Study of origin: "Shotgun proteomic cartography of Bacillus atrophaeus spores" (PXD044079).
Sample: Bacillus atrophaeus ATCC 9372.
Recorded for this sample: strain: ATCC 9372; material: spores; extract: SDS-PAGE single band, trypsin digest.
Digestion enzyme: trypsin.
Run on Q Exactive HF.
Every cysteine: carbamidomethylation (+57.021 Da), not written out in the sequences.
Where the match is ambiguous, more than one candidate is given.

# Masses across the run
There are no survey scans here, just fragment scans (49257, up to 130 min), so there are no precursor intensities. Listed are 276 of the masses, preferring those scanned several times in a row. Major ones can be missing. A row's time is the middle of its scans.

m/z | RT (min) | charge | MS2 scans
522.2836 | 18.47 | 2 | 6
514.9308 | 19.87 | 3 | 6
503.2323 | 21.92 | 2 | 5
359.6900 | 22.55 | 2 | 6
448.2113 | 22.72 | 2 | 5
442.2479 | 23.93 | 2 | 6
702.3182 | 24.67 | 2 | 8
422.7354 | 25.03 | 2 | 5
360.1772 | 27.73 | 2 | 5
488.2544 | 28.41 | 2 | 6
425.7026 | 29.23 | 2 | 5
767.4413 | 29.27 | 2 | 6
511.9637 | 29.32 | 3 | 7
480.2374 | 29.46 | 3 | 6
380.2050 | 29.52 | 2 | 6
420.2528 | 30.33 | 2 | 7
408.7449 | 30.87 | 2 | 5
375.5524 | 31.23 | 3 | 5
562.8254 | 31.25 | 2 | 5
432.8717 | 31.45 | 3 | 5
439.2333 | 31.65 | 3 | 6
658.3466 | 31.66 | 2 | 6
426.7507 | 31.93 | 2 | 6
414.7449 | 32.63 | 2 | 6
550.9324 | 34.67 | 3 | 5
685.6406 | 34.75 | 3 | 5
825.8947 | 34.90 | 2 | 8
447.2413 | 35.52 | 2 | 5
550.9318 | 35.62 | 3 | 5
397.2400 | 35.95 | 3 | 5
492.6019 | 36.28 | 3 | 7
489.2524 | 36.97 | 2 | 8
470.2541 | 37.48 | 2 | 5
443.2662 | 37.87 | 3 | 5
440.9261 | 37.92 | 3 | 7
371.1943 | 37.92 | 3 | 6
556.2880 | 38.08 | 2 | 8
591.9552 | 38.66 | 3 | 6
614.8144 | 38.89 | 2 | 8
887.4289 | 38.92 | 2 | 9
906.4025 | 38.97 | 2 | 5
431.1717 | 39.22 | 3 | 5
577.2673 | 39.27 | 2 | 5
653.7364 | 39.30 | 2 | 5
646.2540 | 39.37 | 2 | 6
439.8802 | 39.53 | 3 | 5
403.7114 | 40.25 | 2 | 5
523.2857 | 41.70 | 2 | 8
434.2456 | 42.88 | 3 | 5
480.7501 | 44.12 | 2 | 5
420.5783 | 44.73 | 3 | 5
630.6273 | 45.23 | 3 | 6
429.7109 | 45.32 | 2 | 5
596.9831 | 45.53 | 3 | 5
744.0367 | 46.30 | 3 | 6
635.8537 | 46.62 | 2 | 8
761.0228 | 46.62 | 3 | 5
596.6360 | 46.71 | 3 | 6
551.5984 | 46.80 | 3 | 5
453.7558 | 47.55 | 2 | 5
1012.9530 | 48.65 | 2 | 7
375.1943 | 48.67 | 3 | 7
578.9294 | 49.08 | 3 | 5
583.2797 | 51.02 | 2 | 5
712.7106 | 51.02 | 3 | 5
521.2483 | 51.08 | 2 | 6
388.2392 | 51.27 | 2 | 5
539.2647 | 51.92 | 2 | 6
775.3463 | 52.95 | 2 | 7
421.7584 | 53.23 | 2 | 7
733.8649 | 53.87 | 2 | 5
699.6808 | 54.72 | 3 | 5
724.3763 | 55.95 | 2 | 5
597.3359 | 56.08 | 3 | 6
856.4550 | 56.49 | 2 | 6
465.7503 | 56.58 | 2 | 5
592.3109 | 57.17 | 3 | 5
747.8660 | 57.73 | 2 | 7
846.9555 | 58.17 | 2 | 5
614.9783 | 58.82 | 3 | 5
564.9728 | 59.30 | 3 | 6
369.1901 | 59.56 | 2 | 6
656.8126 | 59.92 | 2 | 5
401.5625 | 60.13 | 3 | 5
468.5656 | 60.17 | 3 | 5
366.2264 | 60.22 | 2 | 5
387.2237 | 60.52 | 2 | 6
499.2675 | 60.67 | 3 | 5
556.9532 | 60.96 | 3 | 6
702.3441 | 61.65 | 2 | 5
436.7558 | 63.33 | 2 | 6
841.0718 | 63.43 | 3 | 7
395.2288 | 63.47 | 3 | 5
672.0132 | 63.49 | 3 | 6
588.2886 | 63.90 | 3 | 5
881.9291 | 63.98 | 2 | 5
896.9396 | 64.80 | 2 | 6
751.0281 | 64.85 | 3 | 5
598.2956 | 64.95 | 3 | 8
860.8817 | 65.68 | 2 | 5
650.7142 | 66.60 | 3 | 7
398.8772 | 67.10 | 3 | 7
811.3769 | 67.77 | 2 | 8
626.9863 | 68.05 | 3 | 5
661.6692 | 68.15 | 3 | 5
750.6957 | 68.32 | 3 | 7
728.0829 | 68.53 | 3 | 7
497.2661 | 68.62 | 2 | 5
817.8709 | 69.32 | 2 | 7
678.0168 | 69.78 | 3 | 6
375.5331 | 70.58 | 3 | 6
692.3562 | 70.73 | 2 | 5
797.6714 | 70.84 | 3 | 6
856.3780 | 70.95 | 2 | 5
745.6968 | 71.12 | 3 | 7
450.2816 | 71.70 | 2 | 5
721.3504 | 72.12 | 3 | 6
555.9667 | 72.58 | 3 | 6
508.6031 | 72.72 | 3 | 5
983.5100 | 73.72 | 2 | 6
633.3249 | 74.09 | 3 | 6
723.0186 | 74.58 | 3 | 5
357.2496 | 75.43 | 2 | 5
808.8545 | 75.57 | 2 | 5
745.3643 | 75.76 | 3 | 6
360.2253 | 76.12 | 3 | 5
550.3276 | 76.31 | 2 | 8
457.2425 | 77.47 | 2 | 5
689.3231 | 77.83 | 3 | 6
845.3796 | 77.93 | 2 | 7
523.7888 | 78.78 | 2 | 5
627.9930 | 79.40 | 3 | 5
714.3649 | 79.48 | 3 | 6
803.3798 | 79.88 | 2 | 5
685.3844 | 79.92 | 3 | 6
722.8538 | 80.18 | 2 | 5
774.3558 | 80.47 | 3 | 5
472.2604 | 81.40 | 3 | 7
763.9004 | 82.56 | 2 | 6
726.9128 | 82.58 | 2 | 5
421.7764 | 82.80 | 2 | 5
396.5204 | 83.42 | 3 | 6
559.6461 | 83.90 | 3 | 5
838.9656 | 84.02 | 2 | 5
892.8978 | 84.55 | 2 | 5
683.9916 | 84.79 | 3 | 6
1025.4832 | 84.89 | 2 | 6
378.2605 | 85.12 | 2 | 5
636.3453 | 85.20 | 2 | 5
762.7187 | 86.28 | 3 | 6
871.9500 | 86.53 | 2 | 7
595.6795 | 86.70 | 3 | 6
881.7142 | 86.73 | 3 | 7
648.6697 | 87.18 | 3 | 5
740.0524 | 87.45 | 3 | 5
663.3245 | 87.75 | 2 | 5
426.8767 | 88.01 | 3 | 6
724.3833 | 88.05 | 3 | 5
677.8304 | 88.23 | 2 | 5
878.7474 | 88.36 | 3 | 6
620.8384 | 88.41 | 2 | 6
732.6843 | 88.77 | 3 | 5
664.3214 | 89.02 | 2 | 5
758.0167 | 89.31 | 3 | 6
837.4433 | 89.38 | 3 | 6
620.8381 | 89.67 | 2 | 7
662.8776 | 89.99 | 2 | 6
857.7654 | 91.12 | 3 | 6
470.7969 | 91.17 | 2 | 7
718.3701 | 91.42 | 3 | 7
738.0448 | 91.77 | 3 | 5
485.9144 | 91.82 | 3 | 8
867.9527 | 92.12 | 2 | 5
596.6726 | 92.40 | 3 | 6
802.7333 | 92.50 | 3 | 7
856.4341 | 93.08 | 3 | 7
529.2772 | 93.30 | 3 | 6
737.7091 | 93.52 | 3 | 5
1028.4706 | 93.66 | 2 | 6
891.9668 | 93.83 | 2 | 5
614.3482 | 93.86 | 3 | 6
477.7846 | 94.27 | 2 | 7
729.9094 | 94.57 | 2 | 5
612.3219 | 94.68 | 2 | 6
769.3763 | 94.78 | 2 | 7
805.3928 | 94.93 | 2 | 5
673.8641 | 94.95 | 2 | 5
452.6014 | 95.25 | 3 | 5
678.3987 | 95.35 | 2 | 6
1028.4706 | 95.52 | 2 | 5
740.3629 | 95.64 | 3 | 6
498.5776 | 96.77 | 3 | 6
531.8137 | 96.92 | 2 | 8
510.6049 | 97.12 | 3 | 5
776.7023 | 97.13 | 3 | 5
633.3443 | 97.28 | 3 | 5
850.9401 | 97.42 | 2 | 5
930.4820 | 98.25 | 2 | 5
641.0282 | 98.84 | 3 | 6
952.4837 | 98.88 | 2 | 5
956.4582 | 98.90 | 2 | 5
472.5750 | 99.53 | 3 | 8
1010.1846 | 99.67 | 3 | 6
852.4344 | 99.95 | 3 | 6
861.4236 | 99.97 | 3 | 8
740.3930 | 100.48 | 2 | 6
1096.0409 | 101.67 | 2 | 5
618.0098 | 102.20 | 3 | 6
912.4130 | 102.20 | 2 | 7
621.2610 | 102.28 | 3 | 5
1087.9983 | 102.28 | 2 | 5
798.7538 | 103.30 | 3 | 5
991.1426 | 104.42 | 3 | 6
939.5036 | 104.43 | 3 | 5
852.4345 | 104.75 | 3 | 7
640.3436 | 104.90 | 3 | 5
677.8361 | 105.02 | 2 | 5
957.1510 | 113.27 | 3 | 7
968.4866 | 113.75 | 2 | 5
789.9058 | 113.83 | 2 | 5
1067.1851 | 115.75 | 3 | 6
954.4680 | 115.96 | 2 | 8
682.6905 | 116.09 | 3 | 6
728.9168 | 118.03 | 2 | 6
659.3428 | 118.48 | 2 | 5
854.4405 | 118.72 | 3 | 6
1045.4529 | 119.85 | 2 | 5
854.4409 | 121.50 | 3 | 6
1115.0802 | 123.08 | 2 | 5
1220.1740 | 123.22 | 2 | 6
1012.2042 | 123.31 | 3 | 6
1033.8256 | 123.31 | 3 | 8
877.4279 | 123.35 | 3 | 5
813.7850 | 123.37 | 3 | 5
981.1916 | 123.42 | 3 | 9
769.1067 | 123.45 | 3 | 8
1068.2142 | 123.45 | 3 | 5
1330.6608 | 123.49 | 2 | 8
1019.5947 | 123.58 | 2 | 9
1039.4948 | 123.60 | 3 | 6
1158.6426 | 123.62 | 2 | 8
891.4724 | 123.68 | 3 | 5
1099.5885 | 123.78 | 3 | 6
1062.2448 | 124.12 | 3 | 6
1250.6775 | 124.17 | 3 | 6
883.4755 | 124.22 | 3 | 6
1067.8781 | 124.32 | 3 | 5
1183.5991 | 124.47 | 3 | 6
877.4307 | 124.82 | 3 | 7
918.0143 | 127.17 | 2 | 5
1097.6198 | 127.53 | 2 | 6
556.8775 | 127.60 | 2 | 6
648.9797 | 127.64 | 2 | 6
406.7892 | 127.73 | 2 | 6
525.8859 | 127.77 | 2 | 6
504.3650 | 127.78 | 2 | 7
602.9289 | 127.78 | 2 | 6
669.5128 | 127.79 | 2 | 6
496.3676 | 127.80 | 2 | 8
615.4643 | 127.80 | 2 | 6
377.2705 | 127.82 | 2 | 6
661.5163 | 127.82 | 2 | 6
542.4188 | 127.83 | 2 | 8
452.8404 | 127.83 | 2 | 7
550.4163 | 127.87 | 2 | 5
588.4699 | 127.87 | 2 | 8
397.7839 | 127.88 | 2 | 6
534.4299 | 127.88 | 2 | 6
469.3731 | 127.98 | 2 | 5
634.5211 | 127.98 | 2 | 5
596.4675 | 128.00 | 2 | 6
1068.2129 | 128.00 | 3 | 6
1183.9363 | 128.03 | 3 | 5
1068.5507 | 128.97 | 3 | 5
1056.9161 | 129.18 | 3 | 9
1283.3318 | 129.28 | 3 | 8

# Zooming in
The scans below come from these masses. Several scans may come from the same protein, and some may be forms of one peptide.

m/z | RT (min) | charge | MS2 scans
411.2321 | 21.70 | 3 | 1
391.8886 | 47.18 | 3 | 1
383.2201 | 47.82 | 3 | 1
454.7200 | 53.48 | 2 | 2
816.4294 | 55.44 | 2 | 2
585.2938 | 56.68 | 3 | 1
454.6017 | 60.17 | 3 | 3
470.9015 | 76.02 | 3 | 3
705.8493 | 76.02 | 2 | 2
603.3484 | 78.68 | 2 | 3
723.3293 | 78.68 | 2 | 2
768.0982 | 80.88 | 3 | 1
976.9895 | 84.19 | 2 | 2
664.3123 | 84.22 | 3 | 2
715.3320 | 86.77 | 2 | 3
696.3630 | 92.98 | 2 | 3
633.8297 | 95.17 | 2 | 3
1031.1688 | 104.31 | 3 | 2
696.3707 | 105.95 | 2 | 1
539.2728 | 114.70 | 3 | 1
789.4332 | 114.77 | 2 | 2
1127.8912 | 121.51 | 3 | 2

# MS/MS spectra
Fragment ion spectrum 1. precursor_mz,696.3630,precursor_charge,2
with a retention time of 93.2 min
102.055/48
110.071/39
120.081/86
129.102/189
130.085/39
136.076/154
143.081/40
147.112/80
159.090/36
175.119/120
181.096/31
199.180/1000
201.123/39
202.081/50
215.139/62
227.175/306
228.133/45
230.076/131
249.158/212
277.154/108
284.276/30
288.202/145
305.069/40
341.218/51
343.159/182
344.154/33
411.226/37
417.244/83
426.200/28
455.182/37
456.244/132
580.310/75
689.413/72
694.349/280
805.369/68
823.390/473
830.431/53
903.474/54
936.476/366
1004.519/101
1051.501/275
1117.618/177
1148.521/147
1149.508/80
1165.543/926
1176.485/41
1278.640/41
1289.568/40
ID: LINDLENYELR
Certainty: very high, 99%
Fragment ions: 175.119: y1, 288.202: y2, 417.244: y3, 580.310: y4, 694.349: y5, 823.390: y6, 936.476: y7, 1051.501: y8, 1165.543: y9, 227.175: b2, 341.218: b3, 456.244: b4, 1148.521: y9-NH3, 199.180: a2, 202.081: internal ND-CO, 228.133: internal IN, 230.076: internal ND, 343.159: internal IND, 102.055: Imm-E, 136.076: Imm-Y

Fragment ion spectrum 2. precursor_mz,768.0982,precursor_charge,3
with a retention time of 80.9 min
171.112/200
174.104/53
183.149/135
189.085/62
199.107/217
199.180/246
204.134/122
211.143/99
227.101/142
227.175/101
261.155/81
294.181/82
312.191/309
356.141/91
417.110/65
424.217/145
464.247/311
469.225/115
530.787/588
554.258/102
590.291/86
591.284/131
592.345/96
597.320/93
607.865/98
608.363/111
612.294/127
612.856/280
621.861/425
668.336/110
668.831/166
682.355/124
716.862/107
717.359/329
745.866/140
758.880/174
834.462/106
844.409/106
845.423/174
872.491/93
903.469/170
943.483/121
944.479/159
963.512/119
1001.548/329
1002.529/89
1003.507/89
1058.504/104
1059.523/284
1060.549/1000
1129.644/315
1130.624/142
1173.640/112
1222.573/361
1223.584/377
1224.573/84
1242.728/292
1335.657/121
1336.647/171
ID: LIFGRGEVEKLPEEIKPYGK
Certainty: very high, 99%
Fragment ions: 204.134: y2, 464.247: y4, 592.345: y5, 834.462: y7, 963.512: y8, 1060.549: y9, 530.787: y9²⁺, 1173.640: y10, 227.175: b2, 872.491: b8, 1001.548: b9, 1129.644: b10, 1242.728: b11, 621.861: b11²⁺, 612.856: b11-H2O²⁺, 199.180: a2, 183.149: internal LP-CO, 211.143: internal LP, 227.101: internal PE, 469.225: internal LPEE, 597.320: internal PEEIK
Probable co-eluting peptide: TPLYDVYKEYGGK (2+, m/z 766.89): 199.107: b2, 261.155: y3, 312.191: b3, 424.217: y4, 943.483: y8

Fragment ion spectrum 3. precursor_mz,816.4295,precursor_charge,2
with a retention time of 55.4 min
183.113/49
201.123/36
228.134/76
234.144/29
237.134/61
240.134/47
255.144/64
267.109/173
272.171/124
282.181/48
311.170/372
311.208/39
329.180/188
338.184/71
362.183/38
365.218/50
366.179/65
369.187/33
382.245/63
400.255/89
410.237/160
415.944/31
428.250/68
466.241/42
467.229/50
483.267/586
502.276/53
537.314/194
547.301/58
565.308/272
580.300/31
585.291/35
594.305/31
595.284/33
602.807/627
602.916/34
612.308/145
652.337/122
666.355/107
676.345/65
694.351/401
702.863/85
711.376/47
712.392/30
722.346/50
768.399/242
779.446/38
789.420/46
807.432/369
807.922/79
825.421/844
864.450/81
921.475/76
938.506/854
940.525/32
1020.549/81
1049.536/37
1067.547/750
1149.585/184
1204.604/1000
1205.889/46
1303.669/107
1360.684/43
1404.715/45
ID: AGVTVHELGGVEPNPR
Certainty: very high, 99%
Fragment ions: 272.171: y2, 483.267: y4, 612.308: y5, 711.376: y6, 768.399: y7, 825.421: y8, 938.506: y9, 1067.547: y10, 1204.604: y11, 602.807: y11²⁺, 1303.669: y12, 652.337: y12²⁺, 1404.715: y13, 702.863: y13²⁺, 228.134: b3, 329.180: b4, 428.250: b5, 565.308: b6, 694.351: b7, 807.432: b8, 864.450: b9, 921.475: b10, 1020.549: b11, 1149.585: b12, 1360.684: b14, 255.144: y2-NH3, 369.187: y3-NH3, 466.241: y4-NH3, 595.284: y5-NH3, 1049.536: y10-H2O, 311.170: b4-H2O, 410.237: b5-H2O, 547.301: b6-H2O, 676.345: b7-H2O, 789.420: b8-H2O, 400.255: a5, 537.314: a6, 666.355: a7, 807.922: prec-NH3²⁺, 183.113: internal VT-H2O, 201.123: internal VT, 237.134: internal VH, 267.109: internal HE, 338.184: internal TVH, 366.179: internal VHE

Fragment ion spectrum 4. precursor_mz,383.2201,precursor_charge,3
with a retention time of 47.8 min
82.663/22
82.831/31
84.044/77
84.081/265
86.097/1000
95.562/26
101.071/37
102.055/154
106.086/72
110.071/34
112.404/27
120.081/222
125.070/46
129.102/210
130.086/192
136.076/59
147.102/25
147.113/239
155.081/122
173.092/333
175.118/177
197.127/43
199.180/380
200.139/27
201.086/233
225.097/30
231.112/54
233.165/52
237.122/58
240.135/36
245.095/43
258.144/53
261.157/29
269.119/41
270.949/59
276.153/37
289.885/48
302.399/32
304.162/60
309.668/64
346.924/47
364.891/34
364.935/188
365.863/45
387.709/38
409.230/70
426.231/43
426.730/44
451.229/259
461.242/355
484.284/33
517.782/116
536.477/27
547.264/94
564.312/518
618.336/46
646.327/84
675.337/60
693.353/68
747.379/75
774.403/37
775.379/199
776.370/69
ID: LIFGRGEVEK
Certainty: very high, 98%
Fragment ions: 147.113: y1, 276.153: y2, 774.403: y7, 387.709: y7²⁺, 461.242: y8²⁺, 517.782: y9²⁺, 129.102: y1-H2O, 130.086: y1-NH3, 258.144: y2-H2O, 199.180: a2, 84.044: Imm-E-H2O, 84.081: Imm-K-NH3, 86.097: Imm-L/I, 102.055: Imm-E, 120.081: Imm-F

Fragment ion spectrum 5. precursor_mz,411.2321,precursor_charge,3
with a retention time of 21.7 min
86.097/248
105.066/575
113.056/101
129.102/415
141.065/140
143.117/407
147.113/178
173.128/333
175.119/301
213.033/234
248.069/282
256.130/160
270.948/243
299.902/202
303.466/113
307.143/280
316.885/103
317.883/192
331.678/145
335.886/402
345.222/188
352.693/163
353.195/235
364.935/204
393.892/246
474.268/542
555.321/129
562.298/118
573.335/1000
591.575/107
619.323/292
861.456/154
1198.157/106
ID: VATVNKGAAICK
Certainty: high, 90%
Fragment ions: 147.113: y1, 307.143: y2, 562.298: y5, 619.323: y6, 861.456: y8, 129.102: y1-H2O, 143.117: a2, 86.097: Imm-L/I

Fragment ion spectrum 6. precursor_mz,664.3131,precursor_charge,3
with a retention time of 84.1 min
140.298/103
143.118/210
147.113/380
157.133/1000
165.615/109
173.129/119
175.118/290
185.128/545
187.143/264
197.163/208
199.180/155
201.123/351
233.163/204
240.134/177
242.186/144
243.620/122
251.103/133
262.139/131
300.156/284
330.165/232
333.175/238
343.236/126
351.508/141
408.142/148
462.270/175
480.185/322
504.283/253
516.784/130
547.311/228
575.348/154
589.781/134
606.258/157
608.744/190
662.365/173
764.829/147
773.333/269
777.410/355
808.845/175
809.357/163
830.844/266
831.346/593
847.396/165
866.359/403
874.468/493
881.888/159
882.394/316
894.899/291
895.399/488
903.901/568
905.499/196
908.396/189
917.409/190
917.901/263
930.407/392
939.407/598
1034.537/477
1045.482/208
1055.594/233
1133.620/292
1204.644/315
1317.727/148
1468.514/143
ID: LADYEITDEKLDTIADK, carrying a potassium ion in place of a proton (+37.956 Da) at an undetermined site
Certainty: high, 90%
Fragment ions: 147.113: y1, 262.139: y2, 333.175: y3, 547.311: y5, 516.784: y9²⁺, 903.901: y15²⁺, 939.407: y16²⁺, 185.128: b2, 300.156: b3, 773.333: b13²⁺, 894.899: y15-H2O²⁺, 895.399: y15-NH3²⁺, 930.407: y16-H2O²⁺, 764.829: b13-NH3²⁺, 157.133: a2, 330.165: internal ITD

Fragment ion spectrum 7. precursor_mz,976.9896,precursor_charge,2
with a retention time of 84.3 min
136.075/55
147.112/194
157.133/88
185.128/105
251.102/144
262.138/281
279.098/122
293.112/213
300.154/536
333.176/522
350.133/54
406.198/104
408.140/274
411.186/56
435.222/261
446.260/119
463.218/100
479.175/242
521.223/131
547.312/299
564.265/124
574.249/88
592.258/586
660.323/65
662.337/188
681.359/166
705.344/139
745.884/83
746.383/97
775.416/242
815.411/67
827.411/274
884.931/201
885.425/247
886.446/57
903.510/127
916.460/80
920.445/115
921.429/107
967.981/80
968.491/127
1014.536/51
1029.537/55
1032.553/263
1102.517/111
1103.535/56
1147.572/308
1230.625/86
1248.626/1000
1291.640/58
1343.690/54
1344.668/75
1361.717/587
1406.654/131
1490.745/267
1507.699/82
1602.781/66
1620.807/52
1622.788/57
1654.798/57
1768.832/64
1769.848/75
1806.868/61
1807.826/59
Compared with scan 6, the neutral mass is about 37.95 Da lighter. Recurring here: scan 6's b2, b3, y1, y2, y3 and y5. Shifted by that mass, divided by the ion's charge: that scan's y15²⁺ to 884.931, y16²⁺ to 920.445.
ID: LADYEITDEKLDTIADK
Certainty: very high, 99%
Fragment ions: 147.112: y1, 262.138: y2, 333.176: y3, 446.260: y4, 547.312: y5, 662.337: y6, 775.416: y7, 903.510: y8, 1032.553: y9, 1147.572: y10, 1248.626: y11, 1361.717: y12, 681.359: y12²⁺, 1490.745: y13, 745.884: y13²⁺, 827.411: y14²⁺, 1768.832: y15, 884.931: y15²⁺, 920.445: y16²⁺, 185.128: b2, 300.154: b3, 463.218: b4, 592.258: b5, 705.344: b6, 921.429: b8, 1291.640: b11, 1406.654: b12, 1507.699: b13, 1620.807: b14, 1806.868: b16, 1014.536: y9-H2O, 1230.625: y11-H2O, 1343.690: y12-H2O, 1344.668: y12-NH3, 574.249: b5-H2O, 1602.781: b14-H2O, 157.133: a2, 435.222: a4, 564.265: a5, 967.981: prec-H2O²⁺, 251.102: internal DY-CO, 279.098: internal DY, 293.112: internal YE, 350.133: internal ADY, 406.198: internal YEI, 408.140: internal DYE, 479.175: internal ADYE, 521.223: internal DYEI, 136.075: Imm-Y, 746.383: y13²⁺+i, 885.425: y15²⁺+i, 1769.848: y15+i

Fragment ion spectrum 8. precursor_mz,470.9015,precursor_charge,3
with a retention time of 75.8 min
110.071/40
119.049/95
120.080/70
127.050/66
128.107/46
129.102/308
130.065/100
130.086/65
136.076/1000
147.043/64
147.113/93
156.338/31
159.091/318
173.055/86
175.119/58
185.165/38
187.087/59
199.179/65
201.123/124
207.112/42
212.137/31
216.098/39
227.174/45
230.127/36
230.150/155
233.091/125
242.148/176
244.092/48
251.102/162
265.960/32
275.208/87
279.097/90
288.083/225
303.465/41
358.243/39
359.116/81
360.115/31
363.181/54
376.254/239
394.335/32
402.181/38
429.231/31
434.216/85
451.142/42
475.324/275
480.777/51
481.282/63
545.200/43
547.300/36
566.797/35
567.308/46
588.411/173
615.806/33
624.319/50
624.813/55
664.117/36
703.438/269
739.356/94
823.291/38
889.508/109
ID: YDGDAWDIVTKK
Certainty: very high, 99%
Fragment ions: 147.113: y1, 275.208: y2, 376.254: y3, 475.324: y4, 588.411: y5, 703.438: y6, 889.508: y7, 480.777: y8²⁺, 566.797: y10²⁺, 624.319: y11²⁺, 279.097: b2, 451.142: b4, 823.291: b7, 129.102: y1-H2O, 130.086: y1-NH3, 358.243: y3-H2O, 615.806: y11-NH3²⁺, 251.102: a2, 173.055: internal DG, 201.123: internal VT, 230.150: internal TK, 244.092: internal GDA, 288.083: internal DGD, 359.116: internal DGDA, 429.231: internal DIVT, 136.076: Imm-Y, 159.091: Imm-W

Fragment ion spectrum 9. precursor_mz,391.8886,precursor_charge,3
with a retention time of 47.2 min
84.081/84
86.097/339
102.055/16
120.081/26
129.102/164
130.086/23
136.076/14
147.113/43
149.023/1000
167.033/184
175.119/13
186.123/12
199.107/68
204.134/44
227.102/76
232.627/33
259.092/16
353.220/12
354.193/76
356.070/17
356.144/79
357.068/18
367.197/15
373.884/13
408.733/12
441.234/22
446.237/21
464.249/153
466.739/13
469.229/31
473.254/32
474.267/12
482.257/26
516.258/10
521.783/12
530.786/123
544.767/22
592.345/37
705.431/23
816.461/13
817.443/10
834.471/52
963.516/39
Compared with scan 2, the neutral mass is about 1128.63 Da lighter. Recurring here: scan 2's y2, y4, y5, y7, y8 and y9²⁺.
ID: LPEEIKPYGK
Certainty: very high, 99%
Fragment ions: 147.113: y1, 204.134: y2, 367.197: y3, 464.249: y4, 232.627: y4²⁺, 592.345: y5, 705.431: y6, 353.220: y6²⁺, 834.471: y7, 963.516: y8, 482.257: y8²⁺, 530.786: y9²⁺, 354.193: y9³⁺, 469.229: b4, 129.102: y1-H2O, 130.086: y1-NH3, 186.123: y2-H2O, 446.237: y4-H2O, 816.461: y7-H2O, 817.443: y7-NH3, 408.733: y7-H2O²⁺, 473.254: y8-H2O²⁺, 521.783: y9-H2O²⁺, 441.234: a4, 356.144: internal PEE, 84.081: Imm-K-NH3, 86.097: Imm-L/I, 102.055: Imm-E, 136.076: Imm-Y

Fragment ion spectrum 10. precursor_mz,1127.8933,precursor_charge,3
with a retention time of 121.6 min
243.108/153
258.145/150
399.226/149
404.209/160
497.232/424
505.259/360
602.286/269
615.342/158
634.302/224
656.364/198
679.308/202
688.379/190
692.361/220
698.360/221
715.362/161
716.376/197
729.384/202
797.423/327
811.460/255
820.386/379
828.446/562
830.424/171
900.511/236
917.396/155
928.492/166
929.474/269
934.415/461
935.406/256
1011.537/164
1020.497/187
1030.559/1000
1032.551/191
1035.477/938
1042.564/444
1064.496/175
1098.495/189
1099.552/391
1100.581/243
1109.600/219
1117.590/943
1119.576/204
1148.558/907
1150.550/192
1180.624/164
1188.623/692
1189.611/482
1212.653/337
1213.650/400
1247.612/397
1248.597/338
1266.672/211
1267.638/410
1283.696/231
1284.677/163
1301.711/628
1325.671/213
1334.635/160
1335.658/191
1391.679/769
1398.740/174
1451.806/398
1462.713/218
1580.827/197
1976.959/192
ID: EALPFGTVLTLAATGSEM[+15.9949]NAGSVITNWETQEK
Certainty: high, 90%
Fragment ions: 404.209: y3, 505.259: y4, 634.302: y5, 820.386: y6, 934.415: y7, 1035.477: y8, 1148.558: y9, 1247.612: y10, 1334.635: y11, 1391.679: y12, 1462.713: y13, 258.145: y2-H2O, 917.396: y7-NH3, 698.360: b7-H2O, 797.423: b8-H2O, 1011.537: b10-H2O, 243.108: internal NAG

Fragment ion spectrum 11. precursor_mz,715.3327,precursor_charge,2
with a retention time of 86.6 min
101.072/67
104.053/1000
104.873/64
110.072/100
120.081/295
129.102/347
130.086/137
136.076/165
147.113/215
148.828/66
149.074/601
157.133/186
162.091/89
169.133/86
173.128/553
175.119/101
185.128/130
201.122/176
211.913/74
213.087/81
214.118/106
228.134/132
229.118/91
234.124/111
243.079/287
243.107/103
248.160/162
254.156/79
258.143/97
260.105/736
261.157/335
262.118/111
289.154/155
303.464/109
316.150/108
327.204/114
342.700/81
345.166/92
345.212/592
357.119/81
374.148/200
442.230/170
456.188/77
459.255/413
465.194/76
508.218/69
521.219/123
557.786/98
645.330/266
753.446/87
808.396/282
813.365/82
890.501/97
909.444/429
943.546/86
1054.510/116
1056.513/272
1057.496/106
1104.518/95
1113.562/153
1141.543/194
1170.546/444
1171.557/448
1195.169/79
ID: MQNFTYWNPTK
Certainty: very high, 99%
Fragment ions: 147.113: y1, 248.160: y2, 345.212: y3, 459.255: y4, 645.330: y5, 808.396: y6, 909.444: y7, 1056.513: y8, 1170.546: y9, 260.105: b2, 374.148: b3, 521.219: b4, 129.102: y1-H2O, 130.086: y1-NH3, 327.204: y3-H2O, 442.230: y4-NH3, 243.079: b2-NH3, 357.119: b3-NH3, 234.124: internal NF-CO, 243.107: internal QN, 262.118: internal NF, 101.072: Imm-Q, 104.053: Imm-M, 120.081: Imm-F, 136.076: Imm-Y, 1171.557: y9+i

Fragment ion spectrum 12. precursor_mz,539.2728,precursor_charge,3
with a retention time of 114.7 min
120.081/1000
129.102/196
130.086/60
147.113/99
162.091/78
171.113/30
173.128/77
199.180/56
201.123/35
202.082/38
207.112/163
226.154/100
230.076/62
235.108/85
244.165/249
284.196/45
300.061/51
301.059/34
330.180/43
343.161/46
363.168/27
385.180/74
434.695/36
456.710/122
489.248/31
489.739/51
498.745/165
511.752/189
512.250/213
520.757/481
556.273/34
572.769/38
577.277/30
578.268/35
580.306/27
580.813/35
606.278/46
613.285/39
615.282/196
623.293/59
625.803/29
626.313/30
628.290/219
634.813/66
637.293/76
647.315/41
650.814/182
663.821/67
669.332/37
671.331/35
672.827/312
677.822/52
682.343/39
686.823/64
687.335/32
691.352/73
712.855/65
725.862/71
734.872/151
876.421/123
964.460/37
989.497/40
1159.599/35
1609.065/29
ID: FSILDPVNTFTVPK + a calcium ion in place of two protons (+37.947 Da) (site open)
Certainty: low, 40%
Not ruled out: anything else, low, 60%
Fragment ions: 147.113: y1, 244.165: y2, 578.268: y10²⁺, 634.813: y11²⁺, 691.352: y12²⁺, 734.872: y13²⁺, 235.108: b2, 129.102: y1-H2O, 130.086: y1-NH3, 226.154: y2-H2O, 625.803: y11-H2O²⁺, 682.343: y12-H2O²⁺, 725.862: y13-H2O²⁺, 330.180: b3-H2O, 207.112: a2, 363.168: internal NTF, 120.081: Imm-F

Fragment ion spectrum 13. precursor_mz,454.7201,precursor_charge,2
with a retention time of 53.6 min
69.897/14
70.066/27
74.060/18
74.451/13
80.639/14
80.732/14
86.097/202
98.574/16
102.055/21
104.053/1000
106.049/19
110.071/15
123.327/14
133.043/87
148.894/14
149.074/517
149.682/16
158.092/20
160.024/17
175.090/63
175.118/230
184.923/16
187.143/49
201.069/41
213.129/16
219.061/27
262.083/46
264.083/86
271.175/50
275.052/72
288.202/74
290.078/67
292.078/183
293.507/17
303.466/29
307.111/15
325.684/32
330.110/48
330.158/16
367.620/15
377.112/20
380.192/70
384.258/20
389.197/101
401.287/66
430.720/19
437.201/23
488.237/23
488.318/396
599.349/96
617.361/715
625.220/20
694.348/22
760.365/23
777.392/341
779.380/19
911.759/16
ID: MCESLLR
Certainty: very high, 99%
Fragment ions: 175.118: y1, 288.202: y2, 401.287: y3, 488.318: y4, 617.361: y5, 777.392: y6, 389.197: y6²⁺, 292.078: b2, 158.092: y1-NH3, 271.175: y2-NH3, 384.258: y3-NH3, 599.349: y5-H2O, 760.365: y6-NH3, 380.192: y6-H2O²⁺, 264.083: a2, 262.083: internal CE-CO, 290.078: internal CE, 377.112: internal CES, 86.097: Imm-L/I, 102.055: Imm-E, 104.053: Imm-M, 133.043: Imm-C(cam)

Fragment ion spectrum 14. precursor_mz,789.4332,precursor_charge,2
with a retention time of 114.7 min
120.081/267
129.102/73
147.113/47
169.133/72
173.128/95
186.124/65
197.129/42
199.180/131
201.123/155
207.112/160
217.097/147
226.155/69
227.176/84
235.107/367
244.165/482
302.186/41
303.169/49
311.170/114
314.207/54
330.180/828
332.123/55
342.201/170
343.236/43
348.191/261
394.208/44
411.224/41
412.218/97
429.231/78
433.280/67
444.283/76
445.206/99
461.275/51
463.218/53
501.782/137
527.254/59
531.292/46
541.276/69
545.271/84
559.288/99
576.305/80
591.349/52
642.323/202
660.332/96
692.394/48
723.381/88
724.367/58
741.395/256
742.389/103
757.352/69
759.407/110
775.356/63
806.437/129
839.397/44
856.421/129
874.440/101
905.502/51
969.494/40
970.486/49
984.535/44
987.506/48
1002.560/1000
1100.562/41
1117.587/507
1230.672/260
ID: FSILDPVNTFTVPK
Certainty: very high, 99%
Fragment ions: 147.113: y1, 244.165: y2, 343.236: y3, 444.283: y4, 591.349: y5, 692.394: y6, 806.437: y7, 905.502: y8, 1002.560: y9, 501.782: y9²⁺, 1117.587: y10, 1230.672: y11, 235.107: b2, 348.191: b3, 461.275: b4, 576.305: b5, 987.506: b9, 129.102: y1-H2O, 226.155: y2-H2O, 1100.562: y10-NH3, 217.097: b2-H2O, 330.180: b3-H2O, 969.494: b9-H2O, 970.486: b9-NH3, 207.112: a2, 433.280: a4, 169.133: internal PV-CO, 173.128: internal SI-CO, 197.129: internal PV, 199.180: internal IL-CO, 201.123: internal SI, 227.176: internal IL, 311.170: internal PVN, 314.207: internal SIL, 342.201: internal ILD, 412.218: internal PVNT, 429.231: internal SILD, 559.288: internal PVNTF, 660.332: internal PVNTFT, 120.081: Imm-F

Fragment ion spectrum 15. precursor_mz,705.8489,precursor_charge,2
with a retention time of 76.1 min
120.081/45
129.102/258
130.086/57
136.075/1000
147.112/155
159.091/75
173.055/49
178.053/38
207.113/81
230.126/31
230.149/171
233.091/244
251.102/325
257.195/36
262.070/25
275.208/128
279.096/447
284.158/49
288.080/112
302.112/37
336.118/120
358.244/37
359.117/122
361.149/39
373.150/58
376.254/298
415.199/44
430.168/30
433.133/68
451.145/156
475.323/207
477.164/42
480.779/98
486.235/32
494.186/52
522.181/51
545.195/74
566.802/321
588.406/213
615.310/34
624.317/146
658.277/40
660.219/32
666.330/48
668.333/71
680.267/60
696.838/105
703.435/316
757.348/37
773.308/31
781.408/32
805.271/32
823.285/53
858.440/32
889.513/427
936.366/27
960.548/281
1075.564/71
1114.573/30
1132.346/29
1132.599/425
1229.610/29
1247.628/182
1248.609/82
The same neutral mass as scan 8, at another charge and at about the same time. Recurring here: that scan's y3, y4, y5, y6, y7, y8²⁺, y10²⁺ and y11²⁺.
ID: YDGDAWDIVTKK
Certainty: very high, 99%
Fragment ions: 147.112: y1, 275.208: y2, 376.254: y3, 475.323: y4, 588.406: y5, 703.435: y6, 889.513: y7, 960.548: y8, 480.779: y8²⁺, 1132.599: y10, 566.802: y10²⁺, 1247.628: y11, 624.317: y11²⁺, 279.096: b2, 336.118: b3, 451.145: b4, 522.181: b5, 823.285: b7, 936.366: b8, 129.102: y1-H2O, 130.086: y1-NH3, 257.195: y2-H2O, 358.244: y3-H2O, 1229.610: y11-H2O, 615.310: y11-H2O²⁺, 433.133: b4-H2O, 805.271: b7-H2O, 251.102: a2, 494.186: a5, 696.838: prec-H2O²⁺, 173.055: internal DG, 230.149: internal TK, 288.080: internal DGD, 302.112: internal WD, 359.117: internal DGDA, 373.150: internal DAW, 415.199: internal WDI, 430.168: internal GDAW, 486.235: internal AWDI, 136.075: Imm-Y, 159.091: Imm-W

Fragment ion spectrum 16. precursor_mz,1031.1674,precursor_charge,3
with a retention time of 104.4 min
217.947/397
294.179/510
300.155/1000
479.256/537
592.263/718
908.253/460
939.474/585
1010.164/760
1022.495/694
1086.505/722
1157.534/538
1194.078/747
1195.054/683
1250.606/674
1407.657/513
Against scan 7, the neutral mass is about 1138.52 Da heavier. Recurring here: that scan's b3 and b5. Shifted by that mass, divided by the ion's charge: scan 7's y12²⁺ to 1250.606 (y23²⁺ here).
ID: LADYEITDEKLDTIADKAM[+15.9949]ANGAFGQFK
Certainty: high, 90%
Fragment ions: 294.179: y2, 479.256: y4, 939.474: y9, 1086.505: y10, 1157.534: y11, 1194.078: y22²⁺, 1250.606: y23²⁺, 300.155: b3, 592.263: b5

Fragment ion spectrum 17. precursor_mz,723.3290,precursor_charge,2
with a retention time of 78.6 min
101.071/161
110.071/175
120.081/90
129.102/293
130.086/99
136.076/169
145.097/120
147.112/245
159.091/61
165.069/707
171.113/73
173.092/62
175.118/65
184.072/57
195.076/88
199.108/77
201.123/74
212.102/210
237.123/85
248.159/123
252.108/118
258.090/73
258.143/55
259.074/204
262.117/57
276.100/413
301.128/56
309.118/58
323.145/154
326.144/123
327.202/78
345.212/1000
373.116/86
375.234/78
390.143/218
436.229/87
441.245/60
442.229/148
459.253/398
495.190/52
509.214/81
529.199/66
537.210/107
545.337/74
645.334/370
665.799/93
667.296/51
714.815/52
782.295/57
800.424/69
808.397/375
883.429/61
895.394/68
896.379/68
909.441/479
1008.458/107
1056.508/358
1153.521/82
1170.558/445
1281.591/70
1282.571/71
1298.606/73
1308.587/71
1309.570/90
Compared with scan 11, this peptide measures about 15.99 Da heavier. Shared peaks include that scan's y2, y3, y4, y5, y6, y7, y8 and y9. Moved by the same mass: scan 11's b2 to 276.100, b3 to 390.143, b4 to 537.210.
ID: M[+15.9949]QNFTYWNPTK
Certainty: very high, 99%
Fragment ions: 147.112: y1, 248.159: y2, 345.212: y3, 459.253: y4, 645.334: y5, 808.397: y6, 909.441: y7, 1056.508: y8, 1170.558: y9, 1298.606: y10, 276.100: b2, 390.143: b3, 537.210: b4, 129.102: y1-H2O, 130.086: y1-NH3, 327.202: y3-H2O, 441.245: y4-H2O, 442.229: y4-NH3, 1153.521: y9-NH3, 1281.591: y10-NH3, 212.102: b2-CH4SO, 258.090: b2-H2O, 259.074: b2-NH3, 326.144: b3-CH4SO, 373.116: b3-NH3, 509.214: a4, 714.815: prec-NH3²⁺, 171.113: internal PT-CO, 199.108: internal PT, 262.117: internal NF, 301.128: internal WN, 101.071: Imm-Q, 120.081: Imm-F, 136.076: Imm-Y, 159.091: Imm-W

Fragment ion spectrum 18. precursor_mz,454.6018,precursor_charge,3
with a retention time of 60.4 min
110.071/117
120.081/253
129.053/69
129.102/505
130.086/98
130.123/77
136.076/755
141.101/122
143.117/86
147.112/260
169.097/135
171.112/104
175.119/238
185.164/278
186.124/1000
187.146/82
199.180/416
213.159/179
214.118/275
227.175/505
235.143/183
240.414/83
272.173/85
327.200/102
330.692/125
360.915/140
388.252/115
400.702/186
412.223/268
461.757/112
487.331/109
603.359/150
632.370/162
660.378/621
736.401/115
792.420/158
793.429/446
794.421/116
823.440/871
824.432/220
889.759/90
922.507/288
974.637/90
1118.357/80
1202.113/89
ID: NVLLVYGGGSVKR
Certainty: very high, 99%
Fragment ions: 175.119: y1, 603.359: y6, 660.378: y7, 330.692: y7²⁺, 823.440: y8, 412.223: y8²⁺, 922.507: y9, 461.757: y9²⁺, 214.118: b2, 327.200: b3, 186.124: a2, 185.164: internal VL-CO, 199.180: internal LL-CO, 213.159: internal VL, 227.175: internal LL, 136.076: Imm-Y

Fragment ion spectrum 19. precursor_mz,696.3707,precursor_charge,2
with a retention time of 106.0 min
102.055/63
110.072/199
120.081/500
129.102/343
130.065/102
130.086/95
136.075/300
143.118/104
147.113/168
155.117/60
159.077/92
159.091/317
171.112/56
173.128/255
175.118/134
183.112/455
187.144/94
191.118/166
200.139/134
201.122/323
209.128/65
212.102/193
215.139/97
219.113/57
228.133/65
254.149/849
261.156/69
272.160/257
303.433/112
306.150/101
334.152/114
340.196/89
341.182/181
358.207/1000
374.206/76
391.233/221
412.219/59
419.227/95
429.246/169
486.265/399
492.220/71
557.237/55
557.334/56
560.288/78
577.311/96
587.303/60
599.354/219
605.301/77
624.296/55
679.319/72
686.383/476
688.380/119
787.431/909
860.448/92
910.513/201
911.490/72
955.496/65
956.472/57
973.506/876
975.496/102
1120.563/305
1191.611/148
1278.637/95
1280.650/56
ID: LSAFWTSLGAPNK
Certainty: very high, 99%
Fragment ions: 147.113: y1, 261.156: y2, 358.207: y3, 429.246: y4, 486.265: y5, 599.354: y6, 686.383: y7, 787.431: y8, 973.506: y9, 1120.563: y10, 1191.611: y11, 1278.637: y12, 201.122: b2, 272.160: b3, 419.227: b4, 605.301: b5, 129.102: y1-H2O, 130.086: y1-NH3, 340.196: y3-H2O, 341.182: y3-NH3, 412.219: y4-NH3, 955.496: y9-H2O, 956.472: y9-NH3, 183.112: b2-H2O, 254.149: b3-H2O, 587.303: b5-H2O, 173.128: a2, 391.233: a4, 577.311: a5, 143.118: internal LG-CO, 159.077: internal SA, 171.112: internal LG, 191.118: internal AF-CO, 212.102: internal PN, 219.113: internal AF, 334.152: internal FW, 492.220: internal SAFW, 120.081: Imm-F, 159.091: Imm-W

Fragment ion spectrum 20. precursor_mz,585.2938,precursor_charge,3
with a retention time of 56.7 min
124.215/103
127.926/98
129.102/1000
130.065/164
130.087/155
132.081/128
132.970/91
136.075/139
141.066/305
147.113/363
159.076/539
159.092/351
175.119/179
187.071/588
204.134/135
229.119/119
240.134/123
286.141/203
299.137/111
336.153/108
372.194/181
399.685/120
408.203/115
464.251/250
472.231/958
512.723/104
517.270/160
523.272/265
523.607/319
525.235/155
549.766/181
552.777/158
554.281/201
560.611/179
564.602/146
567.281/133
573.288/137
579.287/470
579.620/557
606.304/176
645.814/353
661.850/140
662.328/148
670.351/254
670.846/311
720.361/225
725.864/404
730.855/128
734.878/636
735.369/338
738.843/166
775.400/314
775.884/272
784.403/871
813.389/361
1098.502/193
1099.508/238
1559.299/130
Against scan 9, the neutral mass is about 580.22 Da heavier. Shared peaks include scan 9's y1, y2 and y4.
ID: GEVEKLPEEIKPYGK with a calcium ion in place of two protons (+37.947 Da) (unlocalised)
Certainty: high, 90%
Fragment ions: 147.113: y1, 204.134: y2, 464.251: y4, 1098.502: y9, 549.766: y9²⁺, 606.304: y10²⁺, 670.351: y11²⁺, 734.878: y12²⁺, 784.403: y13²⁺, 523.272: y13³⁺, 187.071: b2, 286.141: b3, 525.235: b9²⁺, 645.814: b11²⁺, 775.884: b13²⁺, 129.102: y1-H2O, 130.087: y1-NH3, 661.850: y11-NH3²⁺, 725.864: y12-H2O²⁺, 775.400: y13-H2O²⁺, 159.076: a2, 579.287: prec-H2O³⁺, 579.620: prec-NH3³⁺, 229.119: internal EV, 136.075: Imm-Y, 523.607: y13³⁺+i, 1099.508: y9+i

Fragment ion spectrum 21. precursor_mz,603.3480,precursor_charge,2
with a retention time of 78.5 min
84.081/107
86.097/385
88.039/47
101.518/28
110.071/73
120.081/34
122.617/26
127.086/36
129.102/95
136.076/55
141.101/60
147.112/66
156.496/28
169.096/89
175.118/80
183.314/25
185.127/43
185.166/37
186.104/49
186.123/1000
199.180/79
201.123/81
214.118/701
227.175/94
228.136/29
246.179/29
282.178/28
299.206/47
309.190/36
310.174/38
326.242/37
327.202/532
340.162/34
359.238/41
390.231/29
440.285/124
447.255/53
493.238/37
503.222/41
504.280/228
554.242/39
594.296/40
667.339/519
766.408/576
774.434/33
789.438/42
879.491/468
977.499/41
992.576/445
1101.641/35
Compared with scan 18, the neutral mass is about 156.10 Da lighter. Shared peaks include scan 18's b2 and b3. Shifted by that mass: scan 18's y6 to 447.255 (y5 here), y7 to 504.280 (y6 here), y8 to 667.339 (y7 here), y9 to 766.408 (y8 here).
ID: NVLLVYGGGSVK
Certainty: very high, 99%
Fragment ions: 147.112: y1, 246.179: y2, 390.231: y4, 447.255: y5, 504.280: y6, 667.339: y7, 766.408: y8, 879.491: y9, 992.576: y10, 214.118: b2, 327.202: b3, 440.285: b4, 129.102: y1-H2O, 309.190: b3-H2O, 310.174: b3-NH3, 186.123: a2, 299.206: a3, 199.180: internal LL-CO, 227.175: internal LL, 326.242: internal VLL, 84.081: Imm-K-NH3, 86.097: Imm-L/I, 136.076: Imm-Y

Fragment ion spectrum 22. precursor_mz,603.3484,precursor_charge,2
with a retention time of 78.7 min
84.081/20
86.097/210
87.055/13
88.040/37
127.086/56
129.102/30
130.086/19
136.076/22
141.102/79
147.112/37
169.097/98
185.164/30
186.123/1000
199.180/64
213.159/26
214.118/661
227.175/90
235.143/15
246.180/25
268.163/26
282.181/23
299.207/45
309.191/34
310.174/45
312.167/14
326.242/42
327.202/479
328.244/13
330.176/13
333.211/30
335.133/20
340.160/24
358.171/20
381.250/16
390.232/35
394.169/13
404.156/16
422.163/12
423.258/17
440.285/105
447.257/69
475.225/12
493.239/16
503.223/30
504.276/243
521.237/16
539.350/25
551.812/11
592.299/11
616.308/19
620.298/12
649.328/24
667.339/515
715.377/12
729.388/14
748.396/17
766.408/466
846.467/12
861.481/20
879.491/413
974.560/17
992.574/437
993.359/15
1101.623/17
The same precursor as scan 21 and at about the same time. Shared peaks include scan 21's y2, y4, y5, y6, y7, y8, y9 and y10.
ID: NVLLVYGGGSVK
Certainty: very high, 99%
Fragment ions: 147.112: y1, 246.180: y2, 333.211: y3, 390.232: y4, 447.257: y5, 504.276: y6, 667.339: y7, 766.408: y8, 879.491: y9, 992.574: y10, 214.118: b2, 327.202: b3, 440.285: b4, 539.350: b5, 129.102: y1-H2O, 130.086: y1-NH3, 649.328: y7-H2O, 748.396: y8-H2O, 861.481: y9-H2O, 974.560: y10-H2O, 309.191: b3-H2O, 310.174: b3-NH3, 423.258: b4-NH3, 87.055: a1, 186.123: a2, 299.207: a3, 185.164: internal VL-CO, 199.180: internal LL-CO, 213.159: internal VL, 227.175: internal LL, 326.242: internal VLL, 335.133: internal YGGG, 84.081: Imm-K-NH3, 86.097: Imm-L/I, 136.076: Imm-Y

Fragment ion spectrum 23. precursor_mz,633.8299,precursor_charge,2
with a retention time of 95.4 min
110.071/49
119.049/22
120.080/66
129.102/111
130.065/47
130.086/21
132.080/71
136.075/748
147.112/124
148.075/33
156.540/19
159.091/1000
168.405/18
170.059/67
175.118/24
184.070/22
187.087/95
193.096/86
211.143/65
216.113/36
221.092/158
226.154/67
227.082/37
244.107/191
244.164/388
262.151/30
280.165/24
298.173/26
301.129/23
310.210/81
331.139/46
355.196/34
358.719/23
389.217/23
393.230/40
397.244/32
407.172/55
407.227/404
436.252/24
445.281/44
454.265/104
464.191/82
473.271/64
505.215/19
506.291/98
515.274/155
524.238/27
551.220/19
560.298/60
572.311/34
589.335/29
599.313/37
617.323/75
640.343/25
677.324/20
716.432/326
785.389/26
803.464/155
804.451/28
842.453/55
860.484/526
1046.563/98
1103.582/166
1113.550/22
ID: YGWGSPLVYPK
Certainty: very high, 99%
Fragment ions: 147.112: y1, 244.164: y2, 407.227: y3, 506.291: y4, 716.432: y6, 358.719: y6²⁺, 803.464: y7, 860.484: y8, 1046.563: y9, 1103.582: y10, 221.092: b2, 407.172: b3, 464.191: b4, 551.220: b5, 129.102: y1-H2O, 130.086: y1-NH3, 226.154: y2-H2O, 389.217: y3-H2O, 393.230: y7-H2O²⁺, 515.274: y9-NH3²⁺, 193.096: a2, 211.143: internal PL, 216.113: internal GW-CO, 244.107: internal GW, 280.165: internal SPL-H2O, 298.173: internal SPL, 301.129: internal GWG, 310.210: internal PLV, 331.139: internal WGS, 355.196: internal GSPL, 397.244: internal SPLV, 473.271: internal PLVY, 136.075: Imm-Y, 159.091: Imm-W

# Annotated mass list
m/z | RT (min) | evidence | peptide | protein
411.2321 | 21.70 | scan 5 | VATVNKGAAICK | YugJ (A0ABN3ZCA4)
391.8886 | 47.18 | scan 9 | LPEEIKPYGK | YugJ (A0ABN3ZCA4)
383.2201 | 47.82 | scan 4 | LIFGRGEVEK | YugJ (A0ABN3ZCA4)
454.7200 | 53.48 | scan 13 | MCESLLR | YugJ (A0ABN3ZCA4)
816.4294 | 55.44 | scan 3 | AGVTVHELGGVEPNPR | YugJ (A0ABN3ZCA4)
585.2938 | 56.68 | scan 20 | GEVEKLPEEIKPYGK with a calcium ion in place of two protons (+37.947 Da); the site is not settled | YugJ (A0ABN3ZCA4)
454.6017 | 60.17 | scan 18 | NVLLVYGGGSVKR | YugJ (A0ABN3ZCA4)
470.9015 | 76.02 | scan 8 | YDGDAWDIVTKK | YugJ (A0ABN3ZCA4)
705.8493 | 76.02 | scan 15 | YDGDAWDIVTKK | YugJ (A0ABN3ZCA4)
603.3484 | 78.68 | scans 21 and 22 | NVLLVYGGGSVK | YugJ (A0ABN3ZCA4)
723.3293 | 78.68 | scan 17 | M[+15.9949]QNFTYWNPTK | YugJ (A0ABN3ZCA4)
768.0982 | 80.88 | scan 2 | LIFGRGEVEKLPEEIKPYGK | YugJ (A0ABN3ZCA4)
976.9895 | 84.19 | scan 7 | LADYEITDEKLDTIADK | YugJ (A0ABN3ZCA4)
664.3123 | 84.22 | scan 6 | LADYEITDEKLDTIADK plus a potassium ion in place of a proton (+37.956 Da), site not determined | YugJ (A0ABN3ZCA4)
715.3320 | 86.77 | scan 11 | MQNFTYWNPTK | YugJ (A0ABN3ZCA4)
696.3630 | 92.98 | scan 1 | LINDLENYELR | YugJ (A0ABN3ZCA4)
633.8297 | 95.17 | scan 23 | YGWGSPLVYPK | YugJ (A0ABN3ZCA4)
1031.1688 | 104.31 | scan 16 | LADYEITDEKLDTIADKAM[+15.9949]ANGAFGQFK | YugJ (A0ABN3ZCA4)
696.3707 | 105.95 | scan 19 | LSAFWTSLGAPNK | YugJ (A0ABN3ZCA4)
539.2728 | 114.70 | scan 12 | FSILDPVNTFTVPK, carrying a calcium ion in place of two protons (+37.947 Da) at an undetermined site (only a guess) | YugJ (A0ABN3ZCA4), if the peptide is right
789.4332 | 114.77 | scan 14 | FSILDPVNTFTVPK | YugJ (A0ABN3ZCA4)
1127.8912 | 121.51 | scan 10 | EALPFGTVLTLAATGSEM[+15.9949]NAGSVITNWETQEK | YugJ (A0ABN3ZCA4)

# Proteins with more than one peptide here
- Scans 1, 2, 3, 4, 5, 6, 7, 8, 9, 10, 11, 13, 14, 15, 16, 17, 18, 19, 20, 21, 22 and 23: 18 peptides of YugJ (BATR1942_13530, A0ABN3ZCA4). These scans cover residues 1-44, 58-85, 113-124, 129-185, 216-222, 231-241 and 332-372 of its 387 residues. Scan 12 may belong here too.